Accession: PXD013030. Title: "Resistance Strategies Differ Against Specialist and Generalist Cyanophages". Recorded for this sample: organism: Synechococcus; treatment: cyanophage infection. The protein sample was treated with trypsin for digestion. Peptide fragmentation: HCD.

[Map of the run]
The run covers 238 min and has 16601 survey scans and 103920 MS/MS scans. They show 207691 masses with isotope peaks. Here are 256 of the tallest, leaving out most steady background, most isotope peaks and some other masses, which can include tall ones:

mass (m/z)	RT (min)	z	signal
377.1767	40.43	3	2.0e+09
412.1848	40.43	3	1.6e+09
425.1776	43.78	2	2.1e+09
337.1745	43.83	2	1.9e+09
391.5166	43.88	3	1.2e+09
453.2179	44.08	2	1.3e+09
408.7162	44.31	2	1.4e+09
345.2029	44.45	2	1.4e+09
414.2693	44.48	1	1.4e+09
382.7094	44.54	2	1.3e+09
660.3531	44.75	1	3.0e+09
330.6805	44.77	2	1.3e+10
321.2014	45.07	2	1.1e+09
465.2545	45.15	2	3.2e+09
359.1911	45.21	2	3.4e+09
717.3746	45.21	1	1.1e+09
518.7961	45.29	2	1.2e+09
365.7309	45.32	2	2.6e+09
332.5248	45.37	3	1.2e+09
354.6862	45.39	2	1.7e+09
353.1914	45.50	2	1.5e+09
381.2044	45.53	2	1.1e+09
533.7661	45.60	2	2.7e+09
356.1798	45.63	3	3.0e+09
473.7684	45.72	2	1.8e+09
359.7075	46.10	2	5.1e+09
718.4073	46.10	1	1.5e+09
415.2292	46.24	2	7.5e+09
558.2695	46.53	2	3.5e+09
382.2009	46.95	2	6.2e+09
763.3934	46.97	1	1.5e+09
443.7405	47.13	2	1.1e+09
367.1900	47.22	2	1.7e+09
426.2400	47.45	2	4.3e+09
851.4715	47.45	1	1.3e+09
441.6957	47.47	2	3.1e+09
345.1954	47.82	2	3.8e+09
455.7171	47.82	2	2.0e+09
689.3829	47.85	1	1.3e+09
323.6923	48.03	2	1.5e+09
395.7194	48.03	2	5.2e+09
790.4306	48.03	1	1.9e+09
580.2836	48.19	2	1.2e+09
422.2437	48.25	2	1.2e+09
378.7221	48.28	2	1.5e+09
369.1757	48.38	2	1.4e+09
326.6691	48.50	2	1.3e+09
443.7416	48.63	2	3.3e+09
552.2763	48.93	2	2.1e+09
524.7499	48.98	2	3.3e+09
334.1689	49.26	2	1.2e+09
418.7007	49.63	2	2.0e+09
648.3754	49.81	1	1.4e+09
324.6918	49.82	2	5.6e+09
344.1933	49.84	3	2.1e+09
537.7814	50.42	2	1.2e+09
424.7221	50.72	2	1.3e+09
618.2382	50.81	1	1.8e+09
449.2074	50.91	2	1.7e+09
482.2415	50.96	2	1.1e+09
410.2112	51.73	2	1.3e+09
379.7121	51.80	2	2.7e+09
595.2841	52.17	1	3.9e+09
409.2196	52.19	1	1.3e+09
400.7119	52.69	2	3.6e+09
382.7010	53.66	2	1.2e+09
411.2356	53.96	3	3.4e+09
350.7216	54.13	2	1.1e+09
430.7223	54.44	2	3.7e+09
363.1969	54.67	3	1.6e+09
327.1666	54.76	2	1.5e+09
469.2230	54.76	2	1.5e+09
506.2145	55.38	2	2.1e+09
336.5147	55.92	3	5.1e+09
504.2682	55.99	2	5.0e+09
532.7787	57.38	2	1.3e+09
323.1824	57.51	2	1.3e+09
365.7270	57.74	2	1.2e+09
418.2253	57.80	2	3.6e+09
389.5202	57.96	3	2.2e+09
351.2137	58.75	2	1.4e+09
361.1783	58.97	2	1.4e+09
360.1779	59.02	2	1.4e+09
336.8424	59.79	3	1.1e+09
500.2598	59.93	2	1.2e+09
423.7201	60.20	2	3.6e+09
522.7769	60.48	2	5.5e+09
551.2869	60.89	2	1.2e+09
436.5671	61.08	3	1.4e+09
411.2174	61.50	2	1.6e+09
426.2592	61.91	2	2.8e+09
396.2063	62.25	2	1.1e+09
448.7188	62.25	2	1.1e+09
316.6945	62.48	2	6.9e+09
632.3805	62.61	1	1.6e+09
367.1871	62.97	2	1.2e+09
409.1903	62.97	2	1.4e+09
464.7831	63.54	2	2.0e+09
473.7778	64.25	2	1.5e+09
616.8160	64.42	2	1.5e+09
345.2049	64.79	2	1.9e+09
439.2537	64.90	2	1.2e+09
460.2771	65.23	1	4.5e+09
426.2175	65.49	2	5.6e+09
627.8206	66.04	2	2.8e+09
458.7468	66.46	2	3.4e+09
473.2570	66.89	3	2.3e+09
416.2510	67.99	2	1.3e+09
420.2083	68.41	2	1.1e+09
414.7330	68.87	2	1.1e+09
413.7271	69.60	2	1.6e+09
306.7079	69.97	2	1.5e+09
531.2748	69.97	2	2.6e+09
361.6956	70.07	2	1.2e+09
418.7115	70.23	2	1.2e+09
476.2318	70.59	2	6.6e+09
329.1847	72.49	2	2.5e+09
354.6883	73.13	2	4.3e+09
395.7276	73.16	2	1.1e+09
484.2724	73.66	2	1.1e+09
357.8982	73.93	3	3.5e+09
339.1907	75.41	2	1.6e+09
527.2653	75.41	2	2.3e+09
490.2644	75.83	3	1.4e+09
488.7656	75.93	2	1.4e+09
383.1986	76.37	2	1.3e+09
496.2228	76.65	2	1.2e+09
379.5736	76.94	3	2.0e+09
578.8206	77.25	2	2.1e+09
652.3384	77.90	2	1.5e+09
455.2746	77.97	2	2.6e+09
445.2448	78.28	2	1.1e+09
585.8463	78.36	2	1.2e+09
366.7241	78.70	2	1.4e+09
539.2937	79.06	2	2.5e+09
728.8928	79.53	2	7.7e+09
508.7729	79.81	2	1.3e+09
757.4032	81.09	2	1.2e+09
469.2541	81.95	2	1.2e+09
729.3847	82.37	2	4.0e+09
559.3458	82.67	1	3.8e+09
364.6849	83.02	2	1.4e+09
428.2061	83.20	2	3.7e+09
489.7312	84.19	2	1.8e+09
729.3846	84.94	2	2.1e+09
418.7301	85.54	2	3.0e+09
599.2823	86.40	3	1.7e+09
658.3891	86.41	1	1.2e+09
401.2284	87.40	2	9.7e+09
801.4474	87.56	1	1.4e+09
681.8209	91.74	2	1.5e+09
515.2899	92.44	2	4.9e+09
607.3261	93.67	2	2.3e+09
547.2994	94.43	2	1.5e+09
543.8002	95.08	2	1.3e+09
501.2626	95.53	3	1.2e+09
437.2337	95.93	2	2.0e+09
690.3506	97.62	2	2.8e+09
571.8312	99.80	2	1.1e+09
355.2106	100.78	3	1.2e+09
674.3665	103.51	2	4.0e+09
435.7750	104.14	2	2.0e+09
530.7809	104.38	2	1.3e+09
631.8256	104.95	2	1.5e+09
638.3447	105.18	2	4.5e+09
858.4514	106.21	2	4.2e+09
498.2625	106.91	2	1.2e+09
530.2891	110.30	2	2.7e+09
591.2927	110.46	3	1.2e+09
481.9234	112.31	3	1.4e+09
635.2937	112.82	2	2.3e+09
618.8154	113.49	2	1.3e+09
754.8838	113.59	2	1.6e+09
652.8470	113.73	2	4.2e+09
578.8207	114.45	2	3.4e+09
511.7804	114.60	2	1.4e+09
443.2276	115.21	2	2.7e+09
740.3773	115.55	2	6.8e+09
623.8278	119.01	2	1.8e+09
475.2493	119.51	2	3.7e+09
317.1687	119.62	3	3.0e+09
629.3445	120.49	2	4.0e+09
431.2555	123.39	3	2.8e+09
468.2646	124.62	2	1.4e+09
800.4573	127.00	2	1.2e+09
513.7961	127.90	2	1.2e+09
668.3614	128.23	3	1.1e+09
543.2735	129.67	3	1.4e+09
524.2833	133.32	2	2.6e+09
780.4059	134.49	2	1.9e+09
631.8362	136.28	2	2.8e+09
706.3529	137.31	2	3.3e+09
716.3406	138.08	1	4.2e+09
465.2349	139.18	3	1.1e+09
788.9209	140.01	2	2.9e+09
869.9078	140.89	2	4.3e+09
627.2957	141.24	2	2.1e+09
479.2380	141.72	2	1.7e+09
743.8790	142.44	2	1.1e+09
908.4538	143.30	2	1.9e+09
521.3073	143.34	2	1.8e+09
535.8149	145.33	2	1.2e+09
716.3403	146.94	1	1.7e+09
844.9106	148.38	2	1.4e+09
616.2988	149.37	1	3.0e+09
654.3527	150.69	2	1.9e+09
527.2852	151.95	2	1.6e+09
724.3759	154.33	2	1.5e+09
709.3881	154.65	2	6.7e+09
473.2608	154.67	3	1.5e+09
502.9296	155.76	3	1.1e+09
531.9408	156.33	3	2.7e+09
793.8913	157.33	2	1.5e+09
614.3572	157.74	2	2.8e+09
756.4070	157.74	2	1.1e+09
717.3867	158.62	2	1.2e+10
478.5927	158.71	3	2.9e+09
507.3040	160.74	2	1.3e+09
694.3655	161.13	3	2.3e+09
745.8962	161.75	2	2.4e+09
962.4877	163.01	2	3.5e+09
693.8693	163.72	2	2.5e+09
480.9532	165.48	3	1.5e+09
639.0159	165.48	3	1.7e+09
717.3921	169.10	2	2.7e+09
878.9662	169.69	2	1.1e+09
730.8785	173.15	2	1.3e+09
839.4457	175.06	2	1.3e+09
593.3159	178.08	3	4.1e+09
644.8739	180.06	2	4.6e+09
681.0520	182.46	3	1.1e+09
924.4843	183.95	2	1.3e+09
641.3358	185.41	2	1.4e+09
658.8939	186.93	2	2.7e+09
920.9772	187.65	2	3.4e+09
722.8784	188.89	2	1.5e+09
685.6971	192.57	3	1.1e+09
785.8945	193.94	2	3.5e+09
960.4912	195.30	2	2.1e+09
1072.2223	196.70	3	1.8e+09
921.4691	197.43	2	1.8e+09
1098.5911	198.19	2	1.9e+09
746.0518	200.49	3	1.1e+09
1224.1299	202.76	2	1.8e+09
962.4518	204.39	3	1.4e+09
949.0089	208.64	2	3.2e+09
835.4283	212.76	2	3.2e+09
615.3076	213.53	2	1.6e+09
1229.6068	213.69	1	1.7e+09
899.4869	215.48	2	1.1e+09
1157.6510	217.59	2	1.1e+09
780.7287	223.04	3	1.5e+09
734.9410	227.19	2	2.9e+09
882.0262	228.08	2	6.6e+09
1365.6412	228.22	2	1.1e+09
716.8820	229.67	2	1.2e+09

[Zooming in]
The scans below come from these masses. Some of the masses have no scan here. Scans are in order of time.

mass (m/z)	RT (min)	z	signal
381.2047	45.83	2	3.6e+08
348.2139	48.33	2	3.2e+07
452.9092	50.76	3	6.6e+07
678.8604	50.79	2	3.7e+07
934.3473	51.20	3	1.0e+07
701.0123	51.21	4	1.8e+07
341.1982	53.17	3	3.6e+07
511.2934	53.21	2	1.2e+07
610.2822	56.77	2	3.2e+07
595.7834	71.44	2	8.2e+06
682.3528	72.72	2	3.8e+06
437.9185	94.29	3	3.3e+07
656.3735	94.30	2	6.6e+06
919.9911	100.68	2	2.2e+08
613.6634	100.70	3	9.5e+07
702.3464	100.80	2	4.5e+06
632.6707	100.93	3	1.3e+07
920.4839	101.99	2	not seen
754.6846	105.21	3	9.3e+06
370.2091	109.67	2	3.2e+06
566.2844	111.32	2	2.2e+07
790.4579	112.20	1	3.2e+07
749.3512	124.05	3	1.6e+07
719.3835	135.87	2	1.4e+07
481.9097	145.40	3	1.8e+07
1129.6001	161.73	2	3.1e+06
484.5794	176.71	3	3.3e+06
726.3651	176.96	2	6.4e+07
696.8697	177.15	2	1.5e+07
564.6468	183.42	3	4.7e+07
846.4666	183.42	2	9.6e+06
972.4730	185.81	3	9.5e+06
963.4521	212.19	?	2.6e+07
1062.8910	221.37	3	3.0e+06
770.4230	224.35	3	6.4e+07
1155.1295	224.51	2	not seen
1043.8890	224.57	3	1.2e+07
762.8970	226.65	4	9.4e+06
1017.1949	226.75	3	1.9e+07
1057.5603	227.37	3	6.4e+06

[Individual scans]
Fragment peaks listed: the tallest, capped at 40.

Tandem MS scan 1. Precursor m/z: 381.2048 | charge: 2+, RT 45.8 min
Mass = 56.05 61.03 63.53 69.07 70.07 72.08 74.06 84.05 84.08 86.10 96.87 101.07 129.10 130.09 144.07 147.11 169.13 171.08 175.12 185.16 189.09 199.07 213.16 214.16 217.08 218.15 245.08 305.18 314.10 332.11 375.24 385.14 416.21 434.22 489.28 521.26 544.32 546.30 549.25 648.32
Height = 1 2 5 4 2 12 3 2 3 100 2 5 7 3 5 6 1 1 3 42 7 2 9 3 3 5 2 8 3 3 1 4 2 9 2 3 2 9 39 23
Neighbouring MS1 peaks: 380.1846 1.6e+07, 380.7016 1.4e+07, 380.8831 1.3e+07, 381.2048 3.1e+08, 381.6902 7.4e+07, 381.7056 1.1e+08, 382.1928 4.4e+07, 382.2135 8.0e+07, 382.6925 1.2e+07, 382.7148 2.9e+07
Plausible peptides:
* IVDESAK (secure)
Explained peaks: y1 at 147.11 | y2 at 218.15 | y3 at 305.18 | y4 at 434.22 | y5 at 549.25 | y6 at 648.32 | b2 at 213.16 | y1-H2O at 129.10 | y1-NH3 at 130.09 | y4-H2O at 416.21 | a2 at 185.16 | int(ES-CO) at 189.09 | int(ES-H2O) at 199.07 | int(ES) at 217.08 | int(DE) at 245.08 | int(DES-H2O) at 314.10 | int(DES) at 332.11 | imm(V) at 72.08 | imm(E-H2O) at 84.05 | imm(K-NH3) at 84.08 | imm(L/I) at 86.10

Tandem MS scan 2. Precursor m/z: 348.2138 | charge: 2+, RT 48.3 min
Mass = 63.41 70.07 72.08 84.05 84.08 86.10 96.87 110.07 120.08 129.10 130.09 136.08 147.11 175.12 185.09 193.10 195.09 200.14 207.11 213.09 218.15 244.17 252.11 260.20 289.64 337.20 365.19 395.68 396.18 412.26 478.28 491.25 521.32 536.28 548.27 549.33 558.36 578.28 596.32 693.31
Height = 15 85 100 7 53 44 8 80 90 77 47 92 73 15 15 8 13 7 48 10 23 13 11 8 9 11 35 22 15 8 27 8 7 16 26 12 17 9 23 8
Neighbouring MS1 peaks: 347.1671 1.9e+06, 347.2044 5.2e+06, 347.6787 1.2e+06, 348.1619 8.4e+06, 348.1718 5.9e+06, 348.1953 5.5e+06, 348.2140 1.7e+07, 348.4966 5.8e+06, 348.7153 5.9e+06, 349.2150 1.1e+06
Plausible peptides:
* HGGILAK (secure)
Explained peaks: y1 at 147.11 | y2 at 218.15 | y6 at 558.36 | b2 at 195.09 | b3 at 252.11 | b4 at 365.19 | b5 at 478.28 | y1-H2O at 129.10 | y1-NH3 at 130.09 | y2-H2O at 200.14 | a4 at 337.20 | imm(K-NH3) at 84.08 | imm(L/I) at 86.10 | imm(H) at 110.07

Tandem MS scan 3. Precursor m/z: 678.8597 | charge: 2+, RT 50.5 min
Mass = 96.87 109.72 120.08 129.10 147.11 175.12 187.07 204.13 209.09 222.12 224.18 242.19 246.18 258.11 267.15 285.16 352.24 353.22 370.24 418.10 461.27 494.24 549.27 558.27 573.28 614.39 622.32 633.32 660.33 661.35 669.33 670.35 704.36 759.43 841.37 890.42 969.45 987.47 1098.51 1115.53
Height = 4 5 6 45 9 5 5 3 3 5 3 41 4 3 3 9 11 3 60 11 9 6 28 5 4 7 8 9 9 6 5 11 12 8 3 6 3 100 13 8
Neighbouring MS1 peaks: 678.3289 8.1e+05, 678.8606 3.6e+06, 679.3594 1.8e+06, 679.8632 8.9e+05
Plausible peptides:
* LKQPGEAGDSQVK (secure)
Explained peaks: y1 at 147.11 | y2 at 246.18 | y4 at 461.27 | y6 at 633.32 | y7 at 704.36 | y9 at 890.42 | y10 at 987.47 | y10(2+) at 494.24 | y11 at 1115.53 | y11(2+) at 558.27 | y12(2+) at 622.32 | b2 at 242.19 | b3 at 370.24 | y1-H2O at 129.10 | y11-NH3 at 1098.51 | y11-H2O(2+) at 549.27 | b2-H2O at 224.18 | b3-H2O at 352.24 | b3-NH3 at 353.22 | precursor-NH3(2+) at 670.35 | int(GE) at 187.07 | int(GEA) at 258.11

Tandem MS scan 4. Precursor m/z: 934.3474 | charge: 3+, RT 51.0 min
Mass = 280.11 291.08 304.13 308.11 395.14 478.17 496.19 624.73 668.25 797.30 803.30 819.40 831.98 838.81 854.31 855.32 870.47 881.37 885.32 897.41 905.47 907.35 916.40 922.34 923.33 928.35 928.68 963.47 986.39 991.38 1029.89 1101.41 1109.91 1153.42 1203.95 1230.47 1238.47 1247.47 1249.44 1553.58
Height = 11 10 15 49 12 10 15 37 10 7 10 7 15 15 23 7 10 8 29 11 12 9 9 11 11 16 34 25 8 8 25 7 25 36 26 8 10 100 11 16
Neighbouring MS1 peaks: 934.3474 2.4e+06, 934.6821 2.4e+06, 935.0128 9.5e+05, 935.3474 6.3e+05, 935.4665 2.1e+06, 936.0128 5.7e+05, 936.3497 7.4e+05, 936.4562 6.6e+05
Plausible peptides:
* FC(cam)STSC(cam)STGHANNEPC(cam)HGEGSC(cam)GC(cam)K (secure)
Explained peaks: y6 at 668.25 | y7 at 797.30 | y8 at 854.31 | y9 at 991.38 | y11(2+) at 624.73 | y14(2+) at 803.30 | y15(2+) at 838.81 | y16(2+) at 907.35 | y18(2+) at 986.39 | y19(2+) at 1029.89 | y20(2+) at 1109.91 | y21(2+) at 1153.42 | y22(2+) at 1203.95 | y23(2+) at 1247.47 | y23(3+) at 831.98 | y24(3+) at 885.32 | b2 at 308.11 | b3 at 395.14 | b4 at 496.19 | b14 at 1553.58 | y11-H2O at 1230.47 | y20-NH3(2+) at 1101.41 | y23-H2O(2+) at 1238.47 | b4-H2O at 478.17 | a2 at 280.11 | precursor-H2O(3+) at 928.35 | precursor-NH3(3+) at 928.68

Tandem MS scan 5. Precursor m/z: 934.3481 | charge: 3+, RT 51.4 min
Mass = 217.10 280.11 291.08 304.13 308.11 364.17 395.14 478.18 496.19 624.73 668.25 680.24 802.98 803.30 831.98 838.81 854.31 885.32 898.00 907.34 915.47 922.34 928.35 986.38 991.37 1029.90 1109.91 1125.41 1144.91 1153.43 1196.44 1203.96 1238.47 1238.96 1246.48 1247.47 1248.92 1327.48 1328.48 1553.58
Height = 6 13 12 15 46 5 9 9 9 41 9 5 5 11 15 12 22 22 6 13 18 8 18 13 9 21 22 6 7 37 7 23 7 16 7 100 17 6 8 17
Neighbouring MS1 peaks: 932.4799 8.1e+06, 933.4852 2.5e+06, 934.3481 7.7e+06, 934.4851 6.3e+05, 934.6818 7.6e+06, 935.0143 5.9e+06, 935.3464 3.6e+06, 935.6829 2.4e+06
Same precursor as scan 4 and at about the same time. Recurring here: that scan's y18(2+), y19(2+), y20(2+), y21(2+), y22(2+), y23(2+), y23(3+) and y24(3+).
Plausible peptides:
* FC(cam)STSC(cam)STGHANNEPC(cam)HGEGSC(cam)GC(cam)K (secure)
Explained peaks: y3 at 364.17 | y6 at 668.25 | y8 at 854.31 | y9 at 991.37 | y11(2+) at 624.73 | y14(2+) at 803.30 | y15(2+) at 838.81 | y16(2+) at 907.34 | y18(2+) at 986.38 | y19(2+) at 1029.90 | y20(2+) at 1109.91 | y21(2+) at 1153.43 | y22(2+) at 1203.96 | y23(2+) at 1247.47 | y23(3+) at 831.98 | y24(2+) at 1327.48 | y24(3+) at 885.32 | b2 at 308.11 | b3 at 395.14 | b4 at 496.19 | b10 at 1125.41 | b11 at 1196.44 | b14 at 1553.58 | y12-H2O(2+) at 680.24 | y21-NH3(2+) at 1144.91 | b4-H2O at 478.18 | a2 at 280.11 | precursor-H2O(3+) at 928.35

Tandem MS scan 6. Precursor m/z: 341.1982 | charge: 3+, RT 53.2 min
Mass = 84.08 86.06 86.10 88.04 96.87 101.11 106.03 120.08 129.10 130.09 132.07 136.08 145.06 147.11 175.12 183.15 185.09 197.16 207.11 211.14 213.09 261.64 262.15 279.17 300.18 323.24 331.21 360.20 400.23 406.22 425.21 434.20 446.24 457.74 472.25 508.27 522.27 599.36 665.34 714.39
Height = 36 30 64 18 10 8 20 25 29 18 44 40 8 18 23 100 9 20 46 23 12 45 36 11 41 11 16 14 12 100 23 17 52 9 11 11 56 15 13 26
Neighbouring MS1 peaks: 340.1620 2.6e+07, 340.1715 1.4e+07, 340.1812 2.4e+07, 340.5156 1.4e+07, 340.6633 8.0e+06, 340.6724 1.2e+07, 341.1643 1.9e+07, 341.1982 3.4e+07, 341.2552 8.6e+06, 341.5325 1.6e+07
Plausible peptides:
* PLPDGRPAAK (probable)
Explained peaks: y1 at 147.11 | y6 at 599.36 | y6(2+) at 300.18 | y7 at 714.39 | y8(2+) at 406.22 | b2 at 211.14 | y1-H2O at 129.10 | y1-NH3 at 130.09 | a2 at 183.15 | imm(K-NH3) at 84.08 | imm(L/I) at 86.10 | imm(D) at 88.04 | imm(K) at 101.11

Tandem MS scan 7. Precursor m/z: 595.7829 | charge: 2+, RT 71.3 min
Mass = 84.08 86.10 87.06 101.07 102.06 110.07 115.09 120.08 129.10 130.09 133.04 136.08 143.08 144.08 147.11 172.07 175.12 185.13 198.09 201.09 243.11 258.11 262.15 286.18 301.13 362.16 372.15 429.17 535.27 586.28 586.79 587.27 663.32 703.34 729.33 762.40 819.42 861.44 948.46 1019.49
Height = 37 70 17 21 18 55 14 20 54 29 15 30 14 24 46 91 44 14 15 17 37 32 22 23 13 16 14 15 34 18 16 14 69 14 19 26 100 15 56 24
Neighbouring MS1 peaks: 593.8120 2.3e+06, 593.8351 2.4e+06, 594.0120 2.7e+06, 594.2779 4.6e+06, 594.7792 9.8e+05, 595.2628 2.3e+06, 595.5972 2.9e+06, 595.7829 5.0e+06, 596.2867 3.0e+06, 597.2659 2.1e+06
Plausible peptides:
* (cam)-GGAEGVQC(cam)LSR (favoured)
Explained peaks: y1 at 175.12 | y2 at 262.15 | y4 at 535.27 | y5 at 663.32 | y6 at 762.40 | y7 at 819.42 | y8 at 948.46 | y9 at 1019.49 | b2 at 172.07 | b3 at 243.11 | b4 at 372.15 | b5 at 429.17 | a1 at 87.06 | a2 at 144.08 | precursor-NH3(2+) at 587.27 | int(AE) at 201.09 | int(GAE) at 258.11 | imm(L/I) at 86.10 | imm(Q) at 101.07 | imm(E) at 102.06 | imm(C(cam)) at 133.04

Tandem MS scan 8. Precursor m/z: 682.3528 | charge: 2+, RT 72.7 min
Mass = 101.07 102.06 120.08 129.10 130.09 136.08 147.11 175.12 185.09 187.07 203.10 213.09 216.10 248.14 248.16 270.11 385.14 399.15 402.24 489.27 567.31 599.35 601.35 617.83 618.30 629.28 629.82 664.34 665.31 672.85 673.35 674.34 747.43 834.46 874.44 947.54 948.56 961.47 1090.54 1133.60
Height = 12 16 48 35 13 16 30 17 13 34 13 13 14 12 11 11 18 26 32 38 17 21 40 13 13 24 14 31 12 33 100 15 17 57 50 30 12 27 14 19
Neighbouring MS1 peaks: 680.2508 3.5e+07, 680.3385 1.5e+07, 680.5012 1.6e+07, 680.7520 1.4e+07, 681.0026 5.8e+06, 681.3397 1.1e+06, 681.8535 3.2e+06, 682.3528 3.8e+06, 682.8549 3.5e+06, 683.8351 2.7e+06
Plausible peptides:
* ETGELSTEELKK (secure)
Explained peaks: y1 at 147.11 | y6 at 747.43 | y7 at 834.46 | y8 at 947.54 | y10 at 1133.60 | y10(2+) at 567.31 | y11(2+) at 617.83 | y1-H2O at 129.10 | y1-NH3 at 130.09 | b2-H2O at 213.09 | b3-H2O at 270.11 | b4-H2O at 399.15 | a1 at 102.06 | a2 at 203.10 | precursor-H2O(2+) at 673.35

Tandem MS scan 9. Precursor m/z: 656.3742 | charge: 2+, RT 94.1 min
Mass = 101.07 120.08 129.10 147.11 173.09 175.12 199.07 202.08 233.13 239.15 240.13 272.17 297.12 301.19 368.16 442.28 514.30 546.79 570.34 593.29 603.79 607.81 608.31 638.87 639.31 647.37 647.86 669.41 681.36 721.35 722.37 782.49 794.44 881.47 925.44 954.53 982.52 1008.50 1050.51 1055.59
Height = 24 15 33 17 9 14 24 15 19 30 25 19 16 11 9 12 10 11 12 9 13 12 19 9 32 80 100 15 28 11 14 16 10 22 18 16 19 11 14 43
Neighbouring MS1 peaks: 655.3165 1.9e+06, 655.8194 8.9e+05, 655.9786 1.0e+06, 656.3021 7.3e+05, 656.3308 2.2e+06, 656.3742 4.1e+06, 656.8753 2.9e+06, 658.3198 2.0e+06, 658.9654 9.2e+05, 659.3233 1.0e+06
Plausible peptides:
* QKTGDIVQGLPR (secure)
Explained peaks: y1 at 175.12 | y2 at 272.17 | y4 at 442.28 | y5 at 570.34 | y6 at 669.41 | y7 at 782.49 | y9 at 954.53 | y10 at 1055.59 | b2-H2O at 239.15 | b2-NH3 at 240.13 | a1 at 101.07 | precursor-H2O(2+) at 647.37 | precursor-NH3(2+) at 647.86

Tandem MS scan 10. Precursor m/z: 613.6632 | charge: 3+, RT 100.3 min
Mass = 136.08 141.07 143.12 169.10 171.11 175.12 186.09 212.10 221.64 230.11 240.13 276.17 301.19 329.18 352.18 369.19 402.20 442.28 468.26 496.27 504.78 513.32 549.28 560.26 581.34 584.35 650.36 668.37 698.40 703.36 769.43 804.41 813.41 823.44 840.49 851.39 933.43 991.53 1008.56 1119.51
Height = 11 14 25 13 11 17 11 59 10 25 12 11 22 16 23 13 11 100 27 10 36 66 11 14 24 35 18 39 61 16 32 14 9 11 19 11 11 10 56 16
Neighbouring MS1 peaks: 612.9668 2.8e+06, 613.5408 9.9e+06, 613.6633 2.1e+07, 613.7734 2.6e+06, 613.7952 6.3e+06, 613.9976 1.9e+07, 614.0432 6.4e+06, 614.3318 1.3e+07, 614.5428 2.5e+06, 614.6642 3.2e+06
Plausible peptides:
* GTAVTSVNTPAAANAAPVAR (probable)
Explained peaks: y1 at 175.12 | y4 at 442.28 | y4(2+) at 221.64 | y5 at 513.32 | y6 at 584.35 | y7 at 698.40 | y8 at 769.43 | y11 at 1008.56 | y11(2+) at 504.78 | b3 at 230.11 | b4 at 329.18 | y9-NH3 at 823.44 | y11-NH3 at 991.53 | y11-NH3(2+) at 496.27 | b2-H2O at 141.07 | b3-H2O at 212.10 | b9-H2O at 813.41 | a4 at 301.19 | int(AV-CO) at 143.12 | int(PA) at 169.10 | int(AV) at 171.11 | int(AN) at 186.09 | int(PAA) at 240.13 | int(TSVN) at 402.20

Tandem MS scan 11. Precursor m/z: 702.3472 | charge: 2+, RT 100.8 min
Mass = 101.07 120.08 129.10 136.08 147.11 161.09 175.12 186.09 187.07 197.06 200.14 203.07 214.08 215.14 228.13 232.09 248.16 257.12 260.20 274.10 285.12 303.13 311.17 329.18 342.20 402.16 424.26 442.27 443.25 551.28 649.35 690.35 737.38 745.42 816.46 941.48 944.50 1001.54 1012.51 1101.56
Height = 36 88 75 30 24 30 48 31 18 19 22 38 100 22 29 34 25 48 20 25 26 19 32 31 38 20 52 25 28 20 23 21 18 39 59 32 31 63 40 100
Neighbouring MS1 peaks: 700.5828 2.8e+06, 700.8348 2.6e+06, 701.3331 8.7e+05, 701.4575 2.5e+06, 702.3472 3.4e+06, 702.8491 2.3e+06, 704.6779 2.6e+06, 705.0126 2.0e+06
Plausible peptides:
* (cam)-SSAPADKPVEGFAA (uncertain)
Explained peaks: y2 at 161.09 | y7 at 690.35 | y11 at 1101.56 | y11(2+) at 551.28 | b2 at 232.09 | b3 at 303.13 | b2-H2O at 214.08 | b3-H2O at 285.12 | imm(F) at 120.08

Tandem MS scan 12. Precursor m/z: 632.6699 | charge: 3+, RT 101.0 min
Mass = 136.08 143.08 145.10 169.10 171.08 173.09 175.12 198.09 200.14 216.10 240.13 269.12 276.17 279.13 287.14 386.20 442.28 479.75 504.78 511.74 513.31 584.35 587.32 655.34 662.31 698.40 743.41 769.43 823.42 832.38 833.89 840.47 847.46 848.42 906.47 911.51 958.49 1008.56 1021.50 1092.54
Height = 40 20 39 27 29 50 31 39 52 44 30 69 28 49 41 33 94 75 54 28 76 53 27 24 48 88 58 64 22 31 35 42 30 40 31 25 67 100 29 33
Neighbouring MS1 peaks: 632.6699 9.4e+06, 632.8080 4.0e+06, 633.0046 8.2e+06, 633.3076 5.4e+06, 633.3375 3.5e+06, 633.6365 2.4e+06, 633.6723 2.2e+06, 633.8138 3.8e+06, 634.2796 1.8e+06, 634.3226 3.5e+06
Compared with scan 10, the neutral mass is about 57.02 Da heavier. Recurring here: that scan's y1, y4, y5, y6, y7, y8, y11 and y11(2+). Shifted by that mass: that scan's b3 to 287.14, b4 to 386.20.
Plausible peptides:
* (cam)-GTAVTSVNTPAAANAAPVAR (favoured)
Explained peaks: y1 at 175.12 | y4 at 442.28 | y5 at 513.31 | y6 at 584.35 | y7 at 698.40 | y8 at 769.43 | y9 at 840.47 | y10 at 911.51 | y11 at 1008.56 | y11(2+) at 504.78 | b2 at 216.10 | b3 at 287.14 | b4 at 386.20 | b2-H2O at 198.09 | b3-H2O at 269.12 | b7-H2O at 655.34 | int(AA) at 143.08 | int(TA-CO) at 145.10 | int(PA) at 169.10 | int(TA) at 173.09 | int(PAA) at 240.13

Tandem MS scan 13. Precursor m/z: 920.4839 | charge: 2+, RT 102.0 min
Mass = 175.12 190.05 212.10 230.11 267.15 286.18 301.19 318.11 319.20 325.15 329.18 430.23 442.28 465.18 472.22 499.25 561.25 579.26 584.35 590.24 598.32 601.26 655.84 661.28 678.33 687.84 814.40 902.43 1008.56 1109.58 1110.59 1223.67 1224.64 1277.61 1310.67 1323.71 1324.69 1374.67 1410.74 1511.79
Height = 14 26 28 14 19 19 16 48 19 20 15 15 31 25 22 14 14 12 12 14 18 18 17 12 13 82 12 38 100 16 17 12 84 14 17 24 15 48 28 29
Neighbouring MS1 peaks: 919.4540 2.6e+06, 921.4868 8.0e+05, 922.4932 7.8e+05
Plausible peptides:
* GTAVTSVN(deam)TPAAANAAPVAR (uncertain)
Explained peaks: y1 at 175.12 | y4 at 442.28 | y6 at 584.35 | y11 at 1008.56 | y13 at 1224.64 | y14 at 1323.71 | y15 at 1410.74 | y16 at 1511.79 | b3 at 230.11 | b4 at 329.18 | b5 at 430.23 | b3-H2O at 212.10 | b6-H2O at 499.25 | b7-H2O at 598.32 | b9-H2O at 814.40 | a4 at 301.19

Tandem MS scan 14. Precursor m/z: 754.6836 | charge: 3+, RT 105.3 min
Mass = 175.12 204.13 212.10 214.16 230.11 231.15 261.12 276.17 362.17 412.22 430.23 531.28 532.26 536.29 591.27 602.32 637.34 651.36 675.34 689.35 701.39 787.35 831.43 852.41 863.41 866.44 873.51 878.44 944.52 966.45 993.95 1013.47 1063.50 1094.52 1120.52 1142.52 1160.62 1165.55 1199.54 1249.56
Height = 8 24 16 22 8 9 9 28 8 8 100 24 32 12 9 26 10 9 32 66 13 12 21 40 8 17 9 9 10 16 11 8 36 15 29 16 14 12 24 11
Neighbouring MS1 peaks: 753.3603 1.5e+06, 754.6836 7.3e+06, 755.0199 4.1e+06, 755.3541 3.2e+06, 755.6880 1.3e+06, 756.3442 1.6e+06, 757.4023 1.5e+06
Plausible peptides:
* KFPYTTQM(ox)EGPNYSATPEGK (secure)
Explained peaks: y2 at 204.13 | y4 at 430.23 | y5 at 531.28 | y6 at 602.32 | y7 at 689.35 | y8 at 852.41 | y9 at 966.45 | y10 at 1063.50 | y10(2+) at 532.26 | y11 at 1120.52 | y12 at 1249.56 | y18(2+) at 993.95 | b2 at 276.17 | b4 at 536.29 | b5 at 637.34 | b7 at 866.44 | b8 at 1013.47 | b9 at 1142.52 | b10 at 1199.54 | b13(2+) at 787.35 | y4-H2O at 412.22 | b10-H2O(2+) at 591.27 | int(PN) at 212.10 | int(TQ) at 230.11 | int(PY) at 261.12 | int(PYT) at 362.17

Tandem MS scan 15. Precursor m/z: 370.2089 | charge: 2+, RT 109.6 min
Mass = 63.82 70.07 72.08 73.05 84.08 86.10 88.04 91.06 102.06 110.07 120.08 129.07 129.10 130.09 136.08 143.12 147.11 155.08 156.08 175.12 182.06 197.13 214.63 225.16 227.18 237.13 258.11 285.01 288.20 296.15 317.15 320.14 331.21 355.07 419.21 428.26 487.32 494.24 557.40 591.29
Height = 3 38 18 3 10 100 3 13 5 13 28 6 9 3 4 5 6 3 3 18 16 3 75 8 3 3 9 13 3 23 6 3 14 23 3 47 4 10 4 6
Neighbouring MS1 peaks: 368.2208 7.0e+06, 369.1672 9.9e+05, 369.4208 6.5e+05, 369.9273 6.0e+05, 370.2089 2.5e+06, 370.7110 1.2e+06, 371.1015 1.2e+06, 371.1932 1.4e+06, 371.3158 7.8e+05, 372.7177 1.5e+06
Plausible peptides:
* (pyro)-QSIPGVR (favoured)
Explained peaks: y1 at 175.12 | y3 at 331.21 | y4 at 428.26 | y4(2+) at 214.63 | int(PG) at 155.08 | imm(P) at 70.07 | imm(V) at 72.08 | imm(L/I) at 86.10

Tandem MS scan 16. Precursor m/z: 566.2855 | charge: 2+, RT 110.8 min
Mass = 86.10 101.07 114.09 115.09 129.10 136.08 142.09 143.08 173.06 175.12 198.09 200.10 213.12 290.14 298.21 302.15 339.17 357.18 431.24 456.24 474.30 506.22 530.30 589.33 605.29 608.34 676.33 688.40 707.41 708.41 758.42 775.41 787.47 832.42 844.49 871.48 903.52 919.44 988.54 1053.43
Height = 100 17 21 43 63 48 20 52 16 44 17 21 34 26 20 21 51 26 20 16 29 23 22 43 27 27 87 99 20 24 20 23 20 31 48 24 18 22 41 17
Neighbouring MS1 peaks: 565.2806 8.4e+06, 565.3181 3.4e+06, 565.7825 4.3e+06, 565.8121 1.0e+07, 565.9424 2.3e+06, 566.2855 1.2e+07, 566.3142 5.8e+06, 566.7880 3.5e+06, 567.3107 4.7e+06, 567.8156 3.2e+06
Plausible peptides:
* (ac)-VASGVAVTDDR (secure)
Explained peaks: y1 at 175.12 | y2 at 290.14 | y4 at 506.22 | y5 at 605.29 | y6 at 676.33 | y8 at 832.42 | y9 at 919.44 | b1 at 142.09 | b2 at 213.12 | b4 at 357.18 | b5 at 456.24 | b4-H2O at 339.17 | b7-H2O at 608.34 | a1 at 114.09
Apparently also in the isolation window: AAGSGVVDLSVR [z=2] - b2 at 143.08 | b3 at 200.10 | y4 at 474.30 | y5 at 589.33 | y6 at 688.40 | y7 at 787.47 | y8 at 844.49 | y10 at 988.54

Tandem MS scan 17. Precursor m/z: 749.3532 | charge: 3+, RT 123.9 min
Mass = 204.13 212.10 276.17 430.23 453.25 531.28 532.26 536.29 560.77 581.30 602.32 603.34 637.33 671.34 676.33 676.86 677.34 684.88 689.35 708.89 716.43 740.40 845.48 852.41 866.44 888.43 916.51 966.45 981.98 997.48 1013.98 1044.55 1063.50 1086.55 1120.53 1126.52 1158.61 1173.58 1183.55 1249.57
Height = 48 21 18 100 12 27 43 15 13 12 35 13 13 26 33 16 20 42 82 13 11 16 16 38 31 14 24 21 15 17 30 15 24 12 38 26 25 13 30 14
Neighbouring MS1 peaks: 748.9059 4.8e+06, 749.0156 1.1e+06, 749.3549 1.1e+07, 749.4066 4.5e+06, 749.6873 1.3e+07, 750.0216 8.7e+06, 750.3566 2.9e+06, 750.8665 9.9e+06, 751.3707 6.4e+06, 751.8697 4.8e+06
Compared with scan 14, the neutral mass is about 15.99 Da lighter. Recurring here: scan 14's y6, y7, y8, y9, y10, y10(2+), y11 and y12. Moved by the same mass: that scan's b8 to 997.48, b9 to 1126.52, b10 to 1183.55.
Plausible peptides:
* KFPYTTQMEGPNYSATPEGK (secure)
Explained peaks: y2 at 204.13 | y4 at 430.23 | y5 at 531.28 | y6 at 602.32 | y7 at 689.35 | y8 at 852.41 | y9 at 966.45 | y10 at 1063.50 | y10(2+) at 532.26 | y11 at 1120.53 | y11(2+) at 560.77 | y12 at 1249.57 | b2 at 276.17 | b4 at 536.29 | b5 at 637.33 | b7 at 866.44 | b8 at 997.48 | b9 at 1126.52 | b10 at 1183.55 | y7-H2O at 671.34 | int(PN) at 212.10

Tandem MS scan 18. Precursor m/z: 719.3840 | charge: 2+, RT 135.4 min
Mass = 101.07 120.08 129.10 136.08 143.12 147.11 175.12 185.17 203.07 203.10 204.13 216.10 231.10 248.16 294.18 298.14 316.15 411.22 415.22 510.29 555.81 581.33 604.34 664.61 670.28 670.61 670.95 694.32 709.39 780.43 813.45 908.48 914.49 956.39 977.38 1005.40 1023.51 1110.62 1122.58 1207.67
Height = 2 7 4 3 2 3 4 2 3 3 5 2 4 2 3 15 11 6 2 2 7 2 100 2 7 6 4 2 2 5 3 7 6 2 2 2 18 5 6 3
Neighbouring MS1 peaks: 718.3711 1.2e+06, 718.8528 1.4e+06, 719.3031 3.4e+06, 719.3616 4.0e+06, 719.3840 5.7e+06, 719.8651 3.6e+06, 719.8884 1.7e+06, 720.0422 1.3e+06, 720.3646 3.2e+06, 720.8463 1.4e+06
Plausible peptides:
* TEPPVTGPELLER (probable)
Explained peaks: y1 at 175.12 | y7 at 813.45 | y8 at 914.49 | y10 at 1110.62 | y10(2+) at 555.81 | y11 at 1207.67 | y11(2+) at 604.34 | b2 at 231.10 | a2 at 203.10 | int(PPV) at 294.18

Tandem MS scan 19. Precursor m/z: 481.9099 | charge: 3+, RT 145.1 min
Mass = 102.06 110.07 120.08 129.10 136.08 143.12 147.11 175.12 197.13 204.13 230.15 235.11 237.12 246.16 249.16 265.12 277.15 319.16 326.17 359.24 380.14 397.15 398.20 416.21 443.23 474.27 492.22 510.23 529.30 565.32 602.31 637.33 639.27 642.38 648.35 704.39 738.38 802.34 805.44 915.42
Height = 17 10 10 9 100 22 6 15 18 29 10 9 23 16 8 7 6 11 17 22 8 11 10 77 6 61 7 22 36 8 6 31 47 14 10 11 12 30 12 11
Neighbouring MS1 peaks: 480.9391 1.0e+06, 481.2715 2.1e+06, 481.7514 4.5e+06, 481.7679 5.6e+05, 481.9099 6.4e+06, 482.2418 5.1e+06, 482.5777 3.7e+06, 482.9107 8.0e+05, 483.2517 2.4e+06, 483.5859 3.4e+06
Plausible peptides:
* HN(deam)GSLEYLLPDGK (probable)
Explained peaks: y1 at 147.11 | y2 at 204.13 | y3 at 319.16 | y4 at 416.21 | y5 at 529.30 | y6 at 642.38 | y7 at 805.44 | b4 at 397.15 | b5 at 510.23 | b6 at 639.27 | b7 at 802.34 | b8 at 915.42 | y1-H2O at 129.10 | y4-H2O at 398.20 | b5-H2O at 492.22 | int(YL-CO) at 249.16 | int(YL) at 277.15 | int(LPD) at 326.17 | imm(E) at 102.06 | imm(H) at 110.07 | imm(Y) at 136.08

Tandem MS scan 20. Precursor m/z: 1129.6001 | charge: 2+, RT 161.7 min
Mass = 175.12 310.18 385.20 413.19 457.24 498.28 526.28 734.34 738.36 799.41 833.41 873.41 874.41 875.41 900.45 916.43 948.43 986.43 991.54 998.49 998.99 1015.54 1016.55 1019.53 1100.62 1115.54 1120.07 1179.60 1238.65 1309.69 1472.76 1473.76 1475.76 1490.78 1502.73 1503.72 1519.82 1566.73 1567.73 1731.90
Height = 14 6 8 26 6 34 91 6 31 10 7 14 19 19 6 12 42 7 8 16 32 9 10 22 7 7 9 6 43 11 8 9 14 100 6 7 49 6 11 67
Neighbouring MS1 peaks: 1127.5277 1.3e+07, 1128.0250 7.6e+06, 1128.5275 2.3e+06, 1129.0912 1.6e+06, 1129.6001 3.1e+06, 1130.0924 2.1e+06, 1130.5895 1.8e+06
Plausible peptides:
* FGAHLPDPLAPGALTPAQQAER selected as M+1 (probable)
Explained peaks: y1 at 175.12 | y7 at 799.41 | y12 at 1238.65 | y13 at 1309.69 | y15 at 1519.82 | y17 at 1731.90 | b4 at 413.19 | b5 at 526.28 | b7 at 738.36 | b10 at 1019.53 | a4 at 385.20 | a5 at 498.28 | a10 at 991.54

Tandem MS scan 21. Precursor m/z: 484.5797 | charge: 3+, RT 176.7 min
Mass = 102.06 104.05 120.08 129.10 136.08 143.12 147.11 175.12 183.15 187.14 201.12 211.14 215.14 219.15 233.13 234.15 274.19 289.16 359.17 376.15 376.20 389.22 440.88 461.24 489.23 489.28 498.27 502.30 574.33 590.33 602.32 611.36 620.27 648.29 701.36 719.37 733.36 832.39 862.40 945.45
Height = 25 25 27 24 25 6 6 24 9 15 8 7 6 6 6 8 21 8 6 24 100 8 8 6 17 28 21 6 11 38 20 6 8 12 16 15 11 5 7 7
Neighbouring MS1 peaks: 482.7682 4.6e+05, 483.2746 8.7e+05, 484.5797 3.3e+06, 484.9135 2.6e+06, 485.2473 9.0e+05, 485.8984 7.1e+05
Plausible peptides:
* LPYDLMETISNR (secure)
Explained peaks: y1 at 175.12 | y2 at 289.16 | y3 at 376.20 | y4 at 489.28 | y5 at 590.33 | y6 at 719.37 | b2 at 211.14 | b4 at 489.23 | b5 at 602.32 | b6 at 733.36 | b7 at 862.40 | y3-NH3 at 359.17 | y6-H2O at 701.36 | b8-H2O at 945.45 | a2 at 183.15 | a4 at 461.24 | a5 at 574.33 | int(TI-CO) at 187.14 | int(IS) at 201.12 | int(TI) at 215.14 | int(PYD) at 376.15 | imm(E) at 102.06 | imm(M) at 104.05 | imm(Y) at 136.08

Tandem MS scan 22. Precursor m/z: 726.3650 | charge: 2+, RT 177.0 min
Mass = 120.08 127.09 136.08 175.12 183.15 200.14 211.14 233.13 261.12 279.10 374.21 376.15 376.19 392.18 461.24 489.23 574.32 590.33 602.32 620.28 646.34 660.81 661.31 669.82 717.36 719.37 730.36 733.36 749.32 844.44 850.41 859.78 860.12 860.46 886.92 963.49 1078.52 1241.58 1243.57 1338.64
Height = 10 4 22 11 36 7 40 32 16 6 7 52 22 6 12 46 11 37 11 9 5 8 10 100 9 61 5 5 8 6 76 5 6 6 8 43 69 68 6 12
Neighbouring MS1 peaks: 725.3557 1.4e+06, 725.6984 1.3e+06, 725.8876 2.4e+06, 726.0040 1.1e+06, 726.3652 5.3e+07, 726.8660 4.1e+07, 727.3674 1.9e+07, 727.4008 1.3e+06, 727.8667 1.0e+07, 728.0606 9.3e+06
The same neutral mass as scan 21, at another charge and at about the same time. The peaks in common include that scan's b2, b5, b6, y1, y3, y5 and y6.
Plausible peptides:
* LPYDLMETISNR (secure)
Explained peaks: y1 at 175.12 | y3 at 376.19 | y5 at 590.33 | y6 at 719.37 | y7 at 850.41 | y8 at 963.49 | y9 at 1078.52 | y10 at 1241.58 | y11 at 1338.64 | y11(2+) at 669.82 | b2 at 211.14 | b3 at 374.21 | b5 at 602.32 | b6 at 733.36 | y11-H2O(2+) at 660.81 | y11-NH3(2+) at 661.31 | a2 at 183.15 | a5 at 574.32 | precursor-H2O(2+) at 717.36 | int(PY-CO) at 233.13 | int(PY) at 261.12 | int(YD) at 279.10 | int(PYD) at 376.15 | int(YDL) at 392.18 | int(PYDLM) at 620.28 | int(PYDLME) at 749.32 | imm(Y) at 136.08

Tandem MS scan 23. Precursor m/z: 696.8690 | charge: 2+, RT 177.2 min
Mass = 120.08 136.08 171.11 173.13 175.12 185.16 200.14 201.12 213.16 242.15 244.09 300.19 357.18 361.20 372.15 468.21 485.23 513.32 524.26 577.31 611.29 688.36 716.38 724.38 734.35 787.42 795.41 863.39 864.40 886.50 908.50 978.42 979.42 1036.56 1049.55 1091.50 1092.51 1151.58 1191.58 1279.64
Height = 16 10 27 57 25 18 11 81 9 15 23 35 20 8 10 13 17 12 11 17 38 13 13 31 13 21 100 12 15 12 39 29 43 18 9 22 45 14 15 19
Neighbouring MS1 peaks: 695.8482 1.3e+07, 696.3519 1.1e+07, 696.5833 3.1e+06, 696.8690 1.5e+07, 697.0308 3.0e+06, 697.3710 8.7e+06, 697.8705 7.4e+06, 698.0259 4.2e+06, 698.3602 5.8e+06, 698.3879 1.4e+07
Plausible peptides:
* IGADQIALSYWR (secure)
Explained peaks: y1 at 175.12 | y2 at 361.20 | y3 at 524.26 | y4 at 611.29 | y5 at 724.38 | y6 at 795.41 | y7 at 908.50 | y8 at 1036.56 | y9 at 1151.58 | y11 at 1279.64 | b2 at 171.11 | b3 at 242.15 | b4 at 357.18 | b5 at 485.23 | b5-NH3 at 468.21 | int(DQ) at 244.09 | int(GADQ) at 372.15 | imm(Y) at 136.08
Apparently also in the isolation window: SLVLDEADEMLR [z=2] - b2 at 201.12 | b3 at 300.19 | y6 at 734.35 | y7 at 863.39 | y8 at 978.42 | y9 at 1091.50

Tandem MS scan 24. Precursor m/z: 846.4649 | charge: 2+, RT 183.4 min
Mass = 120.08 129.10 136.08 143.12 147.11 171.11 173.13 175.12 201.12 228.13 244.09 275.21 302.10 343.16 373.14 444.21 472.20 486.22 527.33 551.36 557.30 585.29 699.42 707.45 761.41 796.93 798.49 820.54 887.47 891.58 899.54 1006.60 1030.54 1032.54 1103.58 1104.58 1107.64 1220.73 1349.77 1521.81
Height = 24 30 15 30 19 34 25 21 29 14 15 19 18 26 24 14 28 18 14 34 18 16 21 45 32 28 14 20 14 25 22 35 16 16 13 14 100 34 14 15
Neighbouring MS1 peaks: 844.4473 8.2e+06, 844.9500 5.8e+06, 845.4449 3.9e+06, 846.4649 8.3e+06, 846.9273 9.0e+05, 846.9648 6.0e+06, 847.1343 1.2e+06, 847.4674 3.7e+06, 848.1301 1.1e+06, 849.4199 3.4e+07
Plausible peptides:
* VAGDEITDAIGVYLKK (secure)
Explained peaks: y1 at 147.11 | y2 at 275.21 | y4 at 551.36 | y6 at 707.45 | y8 at 891.58 | y9 at 1006.60 | y10 at 1107.64 | y11 at 1220.73 | y12 at 1349.77 | y14 at 1521.81 | y14(2+) at 761.41 | y15(2+) at 796.93 | b2 at 171.11 | b3 at 228.13 | b4 at 343.16 | b5 at 472.20 | b6 at 585.29 | y1-H2O at 129.10 | a2 at 143.12 | a5 at 444.21 | a6 at 557.30 | int(AGD) at 244.09 | int(GDE) at 302.10 | int(AGDE) at 373.14 | imm(Y) at 136.08

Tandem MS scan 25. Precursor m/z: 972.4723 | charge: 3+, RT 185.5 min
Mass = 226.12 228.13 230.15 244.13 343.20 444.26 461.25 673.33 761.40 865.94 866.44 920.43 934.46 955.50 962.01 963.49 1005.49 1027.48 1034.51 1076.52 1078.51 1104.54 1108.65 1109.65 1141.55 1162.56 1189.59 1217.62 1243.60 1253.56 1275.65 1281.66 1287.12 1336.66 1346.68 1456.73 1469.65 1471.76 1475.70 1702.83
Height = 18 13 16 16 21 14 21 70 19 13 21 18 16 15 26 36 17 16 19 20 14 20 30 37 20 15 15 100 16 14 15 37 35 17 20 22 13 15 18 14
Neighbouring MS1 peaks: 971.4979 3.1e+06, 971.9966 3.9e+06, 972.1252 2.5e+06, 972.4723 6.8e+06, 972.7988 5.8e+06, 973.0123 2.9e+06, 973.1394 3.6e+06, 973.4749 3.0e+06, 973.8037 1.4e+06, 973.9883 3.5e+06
Plausible peptides:
* DKVSGFNSGADDYLTKPFDLEELQAR (uncertain)
Explained peaks: y10 at 1217.62 | y20(2+) at 1141.55 | y22(2+) at 1243.60 | y23(2+) at 1287.12 | y24(2+) at 1336.66 | b2 at 244.13 | b3 at 343.20 | b14 at 1469.65 | b2-H2O at 226.12

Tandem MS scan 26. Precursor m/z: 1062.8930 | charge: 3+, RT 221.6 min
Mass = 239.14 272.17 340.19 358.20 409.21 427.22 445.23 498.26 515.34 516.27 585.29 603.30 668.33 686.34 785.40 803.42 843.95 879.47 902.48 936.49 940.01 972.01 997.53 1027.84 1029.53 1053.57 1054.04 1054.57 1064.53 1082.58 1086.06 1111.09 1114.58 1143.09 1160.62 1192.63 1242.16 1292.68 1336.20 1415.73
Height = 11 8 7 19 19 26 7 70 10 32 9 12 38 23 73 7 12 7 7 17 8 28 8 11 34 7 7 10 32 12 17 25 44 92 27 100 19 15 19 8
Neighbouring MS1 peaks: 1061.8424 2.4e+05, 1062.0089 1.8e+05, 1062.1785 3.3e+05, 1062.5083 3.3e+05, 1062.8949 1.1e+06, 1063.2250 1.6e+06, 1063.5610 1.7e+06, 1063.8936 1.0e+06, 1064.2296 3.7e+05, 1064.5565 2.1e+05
Plausible peptides:
* (ac)-TLTSASTVVGGLDANAPQTISGAAALM(ox)DALRR (probable)
Explained peaks: y4 at 515.34 | y11 at 1160.62 | y16(2+) at 843.95 | y17(2+) at 879.47 | y18(2+) at 936.49 | y19(2+) at 972.01 | y20(2+) at 1029.53 | y21(2+) at 1086.06 | y22(2+) at 1114.58 | y23(2+) at 1143.09 | y24(2+) at 1192.63 | y25(2+) at 1242.16 | y26(2+) at 1292.68 | y27(2+) at 1336.20 | b3 at 358.20 | b4 at 445.23 | b5 at 516.27 | b6 at 603.30 | b8 at 803.42 | b9 at 902.48 | y19-CH4SO(2+) at 940.01 | y20-CH4SO(2+) at 997.53 | y22-CH4SO(2+) at 1082.58 | y23-CH4SO(2+) at 1111.09 | b2-H2O at 239.14 | b3-H2O at 340.19 | b4-H2O at 427.22 | b5-H2O at 498.26 | b6-H2O at 585.29 | b7-H2O at 686.34 | b8-H2O at 785.40

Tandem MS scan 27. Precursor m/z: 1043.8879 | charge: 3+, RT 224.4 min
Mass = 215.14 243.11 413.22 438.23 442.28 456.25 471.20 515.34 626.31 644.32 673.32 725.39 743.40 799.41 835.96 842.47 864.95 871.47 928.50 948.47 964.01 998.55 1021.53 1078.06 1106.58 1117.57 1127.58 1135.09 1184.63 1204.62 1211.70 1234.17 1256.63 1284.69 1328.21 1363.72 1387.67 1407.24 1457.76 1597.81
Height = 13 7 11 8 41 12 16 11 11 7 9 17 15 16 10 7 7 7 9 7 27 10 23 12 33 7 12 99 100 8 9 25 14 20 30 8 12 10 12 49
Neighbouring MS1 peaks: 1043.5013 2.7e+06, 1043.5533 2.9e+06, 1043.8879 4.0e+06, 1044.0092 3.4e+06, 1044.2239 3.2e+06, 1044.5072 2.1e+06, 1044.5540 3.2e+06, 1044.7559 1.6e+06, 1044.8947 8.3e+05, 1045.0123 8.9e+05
Plausible peptides:
* TLTSASTVVGGLDANAPQTISGAAALMDALRR selected as M+1 (secure)
Explained peaks: y4 at 515.34 | y16(2+) at 835.96 | y17(2+) at 871.47 | y18(2+) at 928.50 | y19(2+) at 964.01 | y20(2+) at 1021.53 | y21(2+) at 1078.06 | y22(2+) at 1106.58 | y23(2+) at 1135.09 | y24(2+) at 1184.63 | y25(2+) at 1234.17 | y26(2+) at 1284.69 | y27(2+) at 1328.21 | y28(2+) at 1363.72 | y29(2+) at 1407.24 | y30(2+) at 1457.76 | b2 at 215.14 | y9-H2O at 998.55 | b5-H2O at 456.25 | b7-H2O at 644.32 | b8-H2O at 743.40 | b9-H2O at 842.47

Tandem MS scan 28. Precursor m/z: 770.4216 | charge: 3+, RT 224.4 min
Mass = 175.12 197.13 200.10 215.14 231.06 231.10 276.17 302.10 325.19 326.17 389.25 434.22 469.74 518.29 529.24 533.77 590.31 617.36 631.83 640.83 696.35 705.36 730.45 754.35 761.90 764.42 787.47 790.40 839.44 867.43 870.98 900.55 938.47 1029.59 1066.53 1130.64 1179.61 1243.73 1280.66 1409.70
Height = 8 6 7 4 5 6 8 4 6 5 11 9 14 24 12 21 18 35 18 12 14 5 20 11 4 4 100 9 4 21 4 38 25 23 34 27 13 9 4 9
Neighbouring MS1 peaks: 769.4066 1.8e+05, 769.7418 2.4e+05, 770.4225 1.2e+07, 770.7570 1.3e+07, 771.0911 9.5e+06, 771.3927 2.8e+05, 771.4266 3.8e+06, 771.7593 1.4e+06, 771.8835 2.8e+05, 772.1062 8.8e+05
Plausible peptides:
* DDAARPQIAQLTELGLVELTR (secure)
Explained peaks: y1 at 175.12 | y2 at 276.17 | y3 at 389.25 | y4 at 518.29 | y5 at 617.36 | y6 at 730.45 | y7 at 787.47 | y8 at 900.55 | y9 at 1029.59 | y10 at 1130.64 | y11 at 1243.73 | b2 at 231.06 | b3 at 302.10 | b5 at 529.24 | b7 at 754.35 | b8 at 867.43 | b8(2+) at 434.22 | b9 at 938.47 | b9(2+) at 469.74 | b10 at 1066.53 | b10(2+) at 533.77 | b11 at 1179.61 | b11(2+) at 590.31 | b12 at 1280.66 | b12(2+) at 640.83 | b13 at 1409.70 | b13(2+) at 705.36 | b14(2+) at 761.90 | b15(2+) at 790.40 | b12-H2O(2+) at 631.83 | b13-H2O(2+) at 696.35 | a8 at 839.44 | precursor-H2O(3+) at 764.42 | int(LT-H2O) at 197.13 | int(AQ) at 200.10 | int(LT) at 215.14 | int(TE) at 231.10

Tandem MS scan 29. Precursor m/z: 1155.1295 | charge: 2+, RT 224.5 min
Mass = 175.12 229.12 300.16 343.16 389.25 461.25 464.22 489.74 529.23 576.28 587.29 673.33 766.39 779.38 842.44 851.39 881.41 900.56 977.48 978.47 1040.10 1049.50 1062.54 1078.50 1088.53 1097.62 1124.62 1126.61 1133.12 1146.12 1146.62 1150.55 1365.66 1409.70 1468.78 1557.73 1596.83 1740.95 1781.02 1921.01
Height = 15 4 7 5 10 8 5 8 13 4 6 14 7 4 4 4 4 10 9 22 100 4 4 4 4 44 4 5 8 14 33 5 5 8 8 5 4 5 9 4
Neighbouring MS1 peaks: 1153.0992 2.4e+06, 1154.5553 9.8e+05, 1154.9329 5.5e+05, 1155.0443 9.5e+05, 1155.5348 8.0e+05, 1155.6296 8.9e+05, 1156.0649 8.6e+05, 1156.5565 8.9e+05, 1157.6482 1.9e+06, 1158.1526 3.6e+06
Same neutral mass as scan 28, in a different charge state and at about the same time. The peaks in common include scan 28's b5, b13, y3 and y8.
Plausible peptides:
* DDAARPQIAQLTELGLVELTR (probable)
Explained peaks: y3 at 389.25 | y8 at 900.56 | y16 at 1781.02 | y19(2+) at 1040.10 | y20(2+) at 1097.62 | b5 at 529.23 | b13 at 1409.70 | b18 at 1921.01 | b10-NH3 at 1049.50 | precursor-H2O(2+) at 1146.12 | precursor-NH3(2+) at 1146.62

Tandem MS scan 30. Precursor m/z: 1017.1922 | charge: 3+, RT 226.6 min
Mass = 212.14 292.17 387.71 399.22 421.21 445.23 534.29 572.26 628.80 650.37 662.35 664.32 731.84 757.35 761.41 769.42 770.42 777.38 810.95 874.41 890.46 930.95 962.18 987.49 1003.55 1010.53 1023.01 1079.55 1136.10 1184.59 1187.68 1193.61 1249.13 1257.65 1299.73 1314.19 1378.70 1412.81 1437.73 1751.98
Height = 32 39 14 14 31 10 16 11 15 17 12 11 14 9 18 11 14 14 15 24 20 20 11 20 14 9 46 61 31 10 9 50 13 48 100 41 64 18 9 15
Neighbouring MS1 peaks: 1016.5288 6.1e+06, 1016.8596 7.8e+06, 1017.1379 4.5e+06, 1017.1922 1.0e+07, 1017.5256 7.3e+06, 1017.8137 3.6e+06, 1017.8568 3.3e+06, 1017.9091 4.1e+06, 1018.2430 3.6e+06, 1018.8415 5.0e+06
Plausible peptides:
* YKELQDIIAILGLDELSEDDRQTVDR selected as M+2 (secure)
Explained peaks: y6(2+) at 387.71 | y7(2+) at 445.23 | y12(2+) at 731.84 | y15(2+) at 874.41 | y16(2+) at 930.95 | y17(2+) at 987.49 | y18(2+) at 1023.01 | y19(2+) at 1079.55 | y20(2+) at 1136.10 | y21(2+) at 1193.61 | y22(2+) at 1257.65 | y23(2+) at 1314.19 | y24(2+) at 1378.70 | b2 at 292.17 | b3 at 421.21 | b4 at 534.29 | b5 at 662.35 | b6 at 777.38 | b7 at 890.46 | b8 at 1003.55 | b10 at 1187.68 | y22-NH3(2+) at 1249.13 | precursor-H2O(3+) at 1010.53 | int(LGLD) at 399.22

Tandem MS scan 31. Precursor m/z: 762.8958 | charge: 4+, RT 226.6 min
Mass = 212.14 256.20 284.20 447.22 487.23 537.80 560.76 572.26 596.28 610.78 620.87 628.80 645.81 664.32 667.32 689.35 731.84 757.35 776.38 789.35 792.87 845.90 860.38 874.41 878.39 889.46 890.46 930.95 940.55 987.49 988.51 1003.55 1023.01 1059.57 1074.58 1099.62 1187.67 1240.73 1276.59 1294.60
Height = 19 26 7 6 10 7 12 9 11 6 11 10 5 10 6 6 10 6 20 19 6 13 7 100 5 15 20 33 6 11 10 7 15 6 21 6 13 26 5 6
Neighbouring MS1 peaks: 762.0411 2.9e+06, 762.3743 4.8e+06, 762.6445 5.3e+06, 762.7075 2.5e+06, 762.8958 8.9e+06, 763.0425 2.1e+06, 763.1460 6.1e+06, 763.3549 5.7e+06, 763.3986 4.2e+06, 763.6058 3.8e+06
Plausible peptides:
* YKELQDIIAILGLDELSEDDRQTVDR selected as M+1 (probable)
Explained peaks: y10(2+) at 610.78 | y11(2+) at 667.32 | y12(2+) at 731.84 | y13(2+) at 789.35 | y14(2+) at 845.90 | y15(2+) at 874.41 | y16(2+) at 930.95 | y17(2+) at 987.49 | y18(2+) at 1023.01 | b7 at 890.46 | b8 at 1003.55 | b9 at 1074.58 | b9(2+) at 537.80 | b10 at 1187.67 | int(ILG) at 284.20

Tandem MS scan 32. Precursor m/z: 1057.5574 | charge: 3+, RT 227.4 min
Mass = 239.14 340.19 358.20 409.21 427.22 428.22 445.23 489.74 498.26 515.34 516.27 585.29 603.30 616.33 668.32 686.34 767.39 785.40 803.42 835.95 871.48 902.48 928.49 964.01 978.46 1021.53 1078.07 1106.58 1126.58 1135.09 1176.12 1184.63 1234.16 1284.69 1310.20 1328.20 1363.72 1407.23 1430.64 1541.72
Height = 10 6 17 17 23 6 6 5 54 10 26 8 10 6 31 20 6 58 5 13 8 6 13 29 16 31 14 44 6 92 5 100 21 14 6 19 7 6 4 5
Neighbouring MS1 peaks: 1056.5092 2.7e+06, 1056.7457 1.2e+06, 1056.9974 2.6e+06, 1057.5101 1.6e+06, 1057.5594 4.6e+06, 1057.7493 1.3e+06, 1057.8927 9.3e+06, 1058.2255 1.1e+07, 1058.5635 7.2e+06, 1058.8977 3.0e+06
Relative to scan 26, this peptide measures about 16.01 Da lighter. Shared peaks include scan 26's b3, b4, b5, b6, b8, b9 and y4. Shifted by that mass, divided by the ion's charge: that scan's y16(2+) to 835.95, y17(2+) to 871.48, y18(2+) to 928.49, y19(2+) to 964.01, y20(2+) to 1021.53.
Plausible peptides:
* (ac)-TLTSASTVVGGLDANAPQTISGAAALMDALRR (secure)
Explained peaks: y4 at 515.34 | y12(2+) at 616.33 | y16(2+) at 835.95 | y17(2+) at 871.48 | y18(2+) at 928.49 | y19(2+) at 964.01 | y20(2+) at 1021.53 | y21(2+) at 1078.07 | y22(2+) at 1106.58 | y23(2+) at 1135.09 | y24(2+) at 1184.63 | y25(2+) at 1234.16 | y26(2+) at 1284.69 | y27(2+) at 1328.20 | y28(2+) at 1363.72 | y29(2+) at 1407.23 | b3 at 358.20 | b4 at 445.23 | b5 at 516.27 | b6 at 603.30 | b8 at 803.42 | b9 at 902.48 | y23-NH3(2+) at 1126.58 | y24-NH3(2+) at 1176.12 | b2-H2O at 239.14 | b3-H2O at 340.19 | b4-H2O at 427.22 | b5-H2O at 498.26 | b6-H2O at 585.29 | b7-H2O at 686.34 | b8-H2O at 785.40

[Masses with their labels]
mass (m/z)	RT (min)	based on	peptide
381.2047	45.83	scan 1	IVDESAK
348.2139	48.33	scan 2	HGGILAK
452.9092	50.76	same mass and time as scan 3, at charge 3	LKQPGEAGDSQVK
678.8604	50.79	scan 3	LKQPGEAGDSQVK
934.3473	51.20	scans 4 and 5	FC(cam)STSC(cam)STGHANNEPC(cam)HGEGSC(cam)GC(cam)K
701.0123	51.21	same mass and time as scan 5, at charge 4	FC(cam)STSC(cam)STGHANNEPC(cam)HGEGSC(cam)GC(cam)K
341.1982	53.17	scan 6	PLPDGRPAAK
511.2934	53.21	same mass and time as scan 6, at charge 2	PLPDGRPAAK
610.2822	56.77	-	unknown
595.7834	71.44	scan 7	(cam)-GGAEGVQC(cam)LSR (uncertain)
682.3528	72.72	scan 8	ETGELSTEELKK
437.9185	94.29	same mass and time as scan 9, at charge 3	QKTGDIVQGLPR
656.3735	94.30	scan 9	QKTGDIVQGLPR
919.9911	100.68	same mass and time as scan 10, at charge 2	GTAVTSVNTPAAANAAPVAR
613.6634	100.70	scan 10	GTAVTSVNTPAAANAAPVAR
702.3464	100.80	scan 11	(cam)-SSAPADKPVEGFAA (only a guess)
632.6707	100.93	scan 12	(cam)-GTAVTSVNTPAAANAAPVAR (uncertain)
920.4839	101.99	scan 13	GTAVTSVN(deam)TPAAANAAPVAR (only a guess)
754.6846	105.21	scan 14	KFPYTTQM(ox)EGPNYSATPEGK
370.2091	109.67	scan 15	(pyro)-QSIPGVR (uncertain)
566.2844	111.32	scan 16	(ac)-VASGVAVTDDR
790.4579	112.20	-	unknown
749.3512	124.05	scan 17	KFPYTTQMEGPNYSATPEGK
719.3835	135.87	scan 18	TEPPVTGPELLER
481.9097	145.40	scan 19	HN(deam)GSLEYLLPDGK
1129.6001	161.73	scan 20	FGAHLPDPLAPGALTPAQQAER selected as M+1
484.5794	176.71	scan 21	LPYDLMETISNR
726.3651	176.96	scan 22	LPYDLMETISNR
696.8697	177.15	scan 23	IGADQIALSYWR
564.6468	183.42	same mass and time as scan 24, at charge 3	VAGDEITDAIGVYLKK
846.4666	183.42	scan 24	VAGDEITDAIGVYLKK
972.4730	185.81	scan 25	DKVSGFNSGADDYLTKPFDLEELQAR (uncertain)
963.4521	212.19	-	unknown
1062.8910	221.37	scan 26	(ac)-TLTSASTVVGGLDANAPQTISGAAALM(ox)DALRR
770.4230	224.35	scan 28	DDAARPQIAQLTELGLVELTR
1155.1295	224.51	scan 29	DDAARPQIAQLTELGLVELTR
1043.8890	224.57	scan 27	TLTSASTVVGGLDANAPQTISGAAALMDALRR selected as M+1
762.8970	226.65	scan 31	YKELQDIIAILGLDELSEDDRQTVDR selected as M+1
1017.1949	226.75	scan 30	YKELQDIIAILGLDELSEDDRQTVDR selected as M+2
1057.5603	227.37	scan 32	(ac)-TLTSASTVVGGLDANAPQTISGAAALMDALRR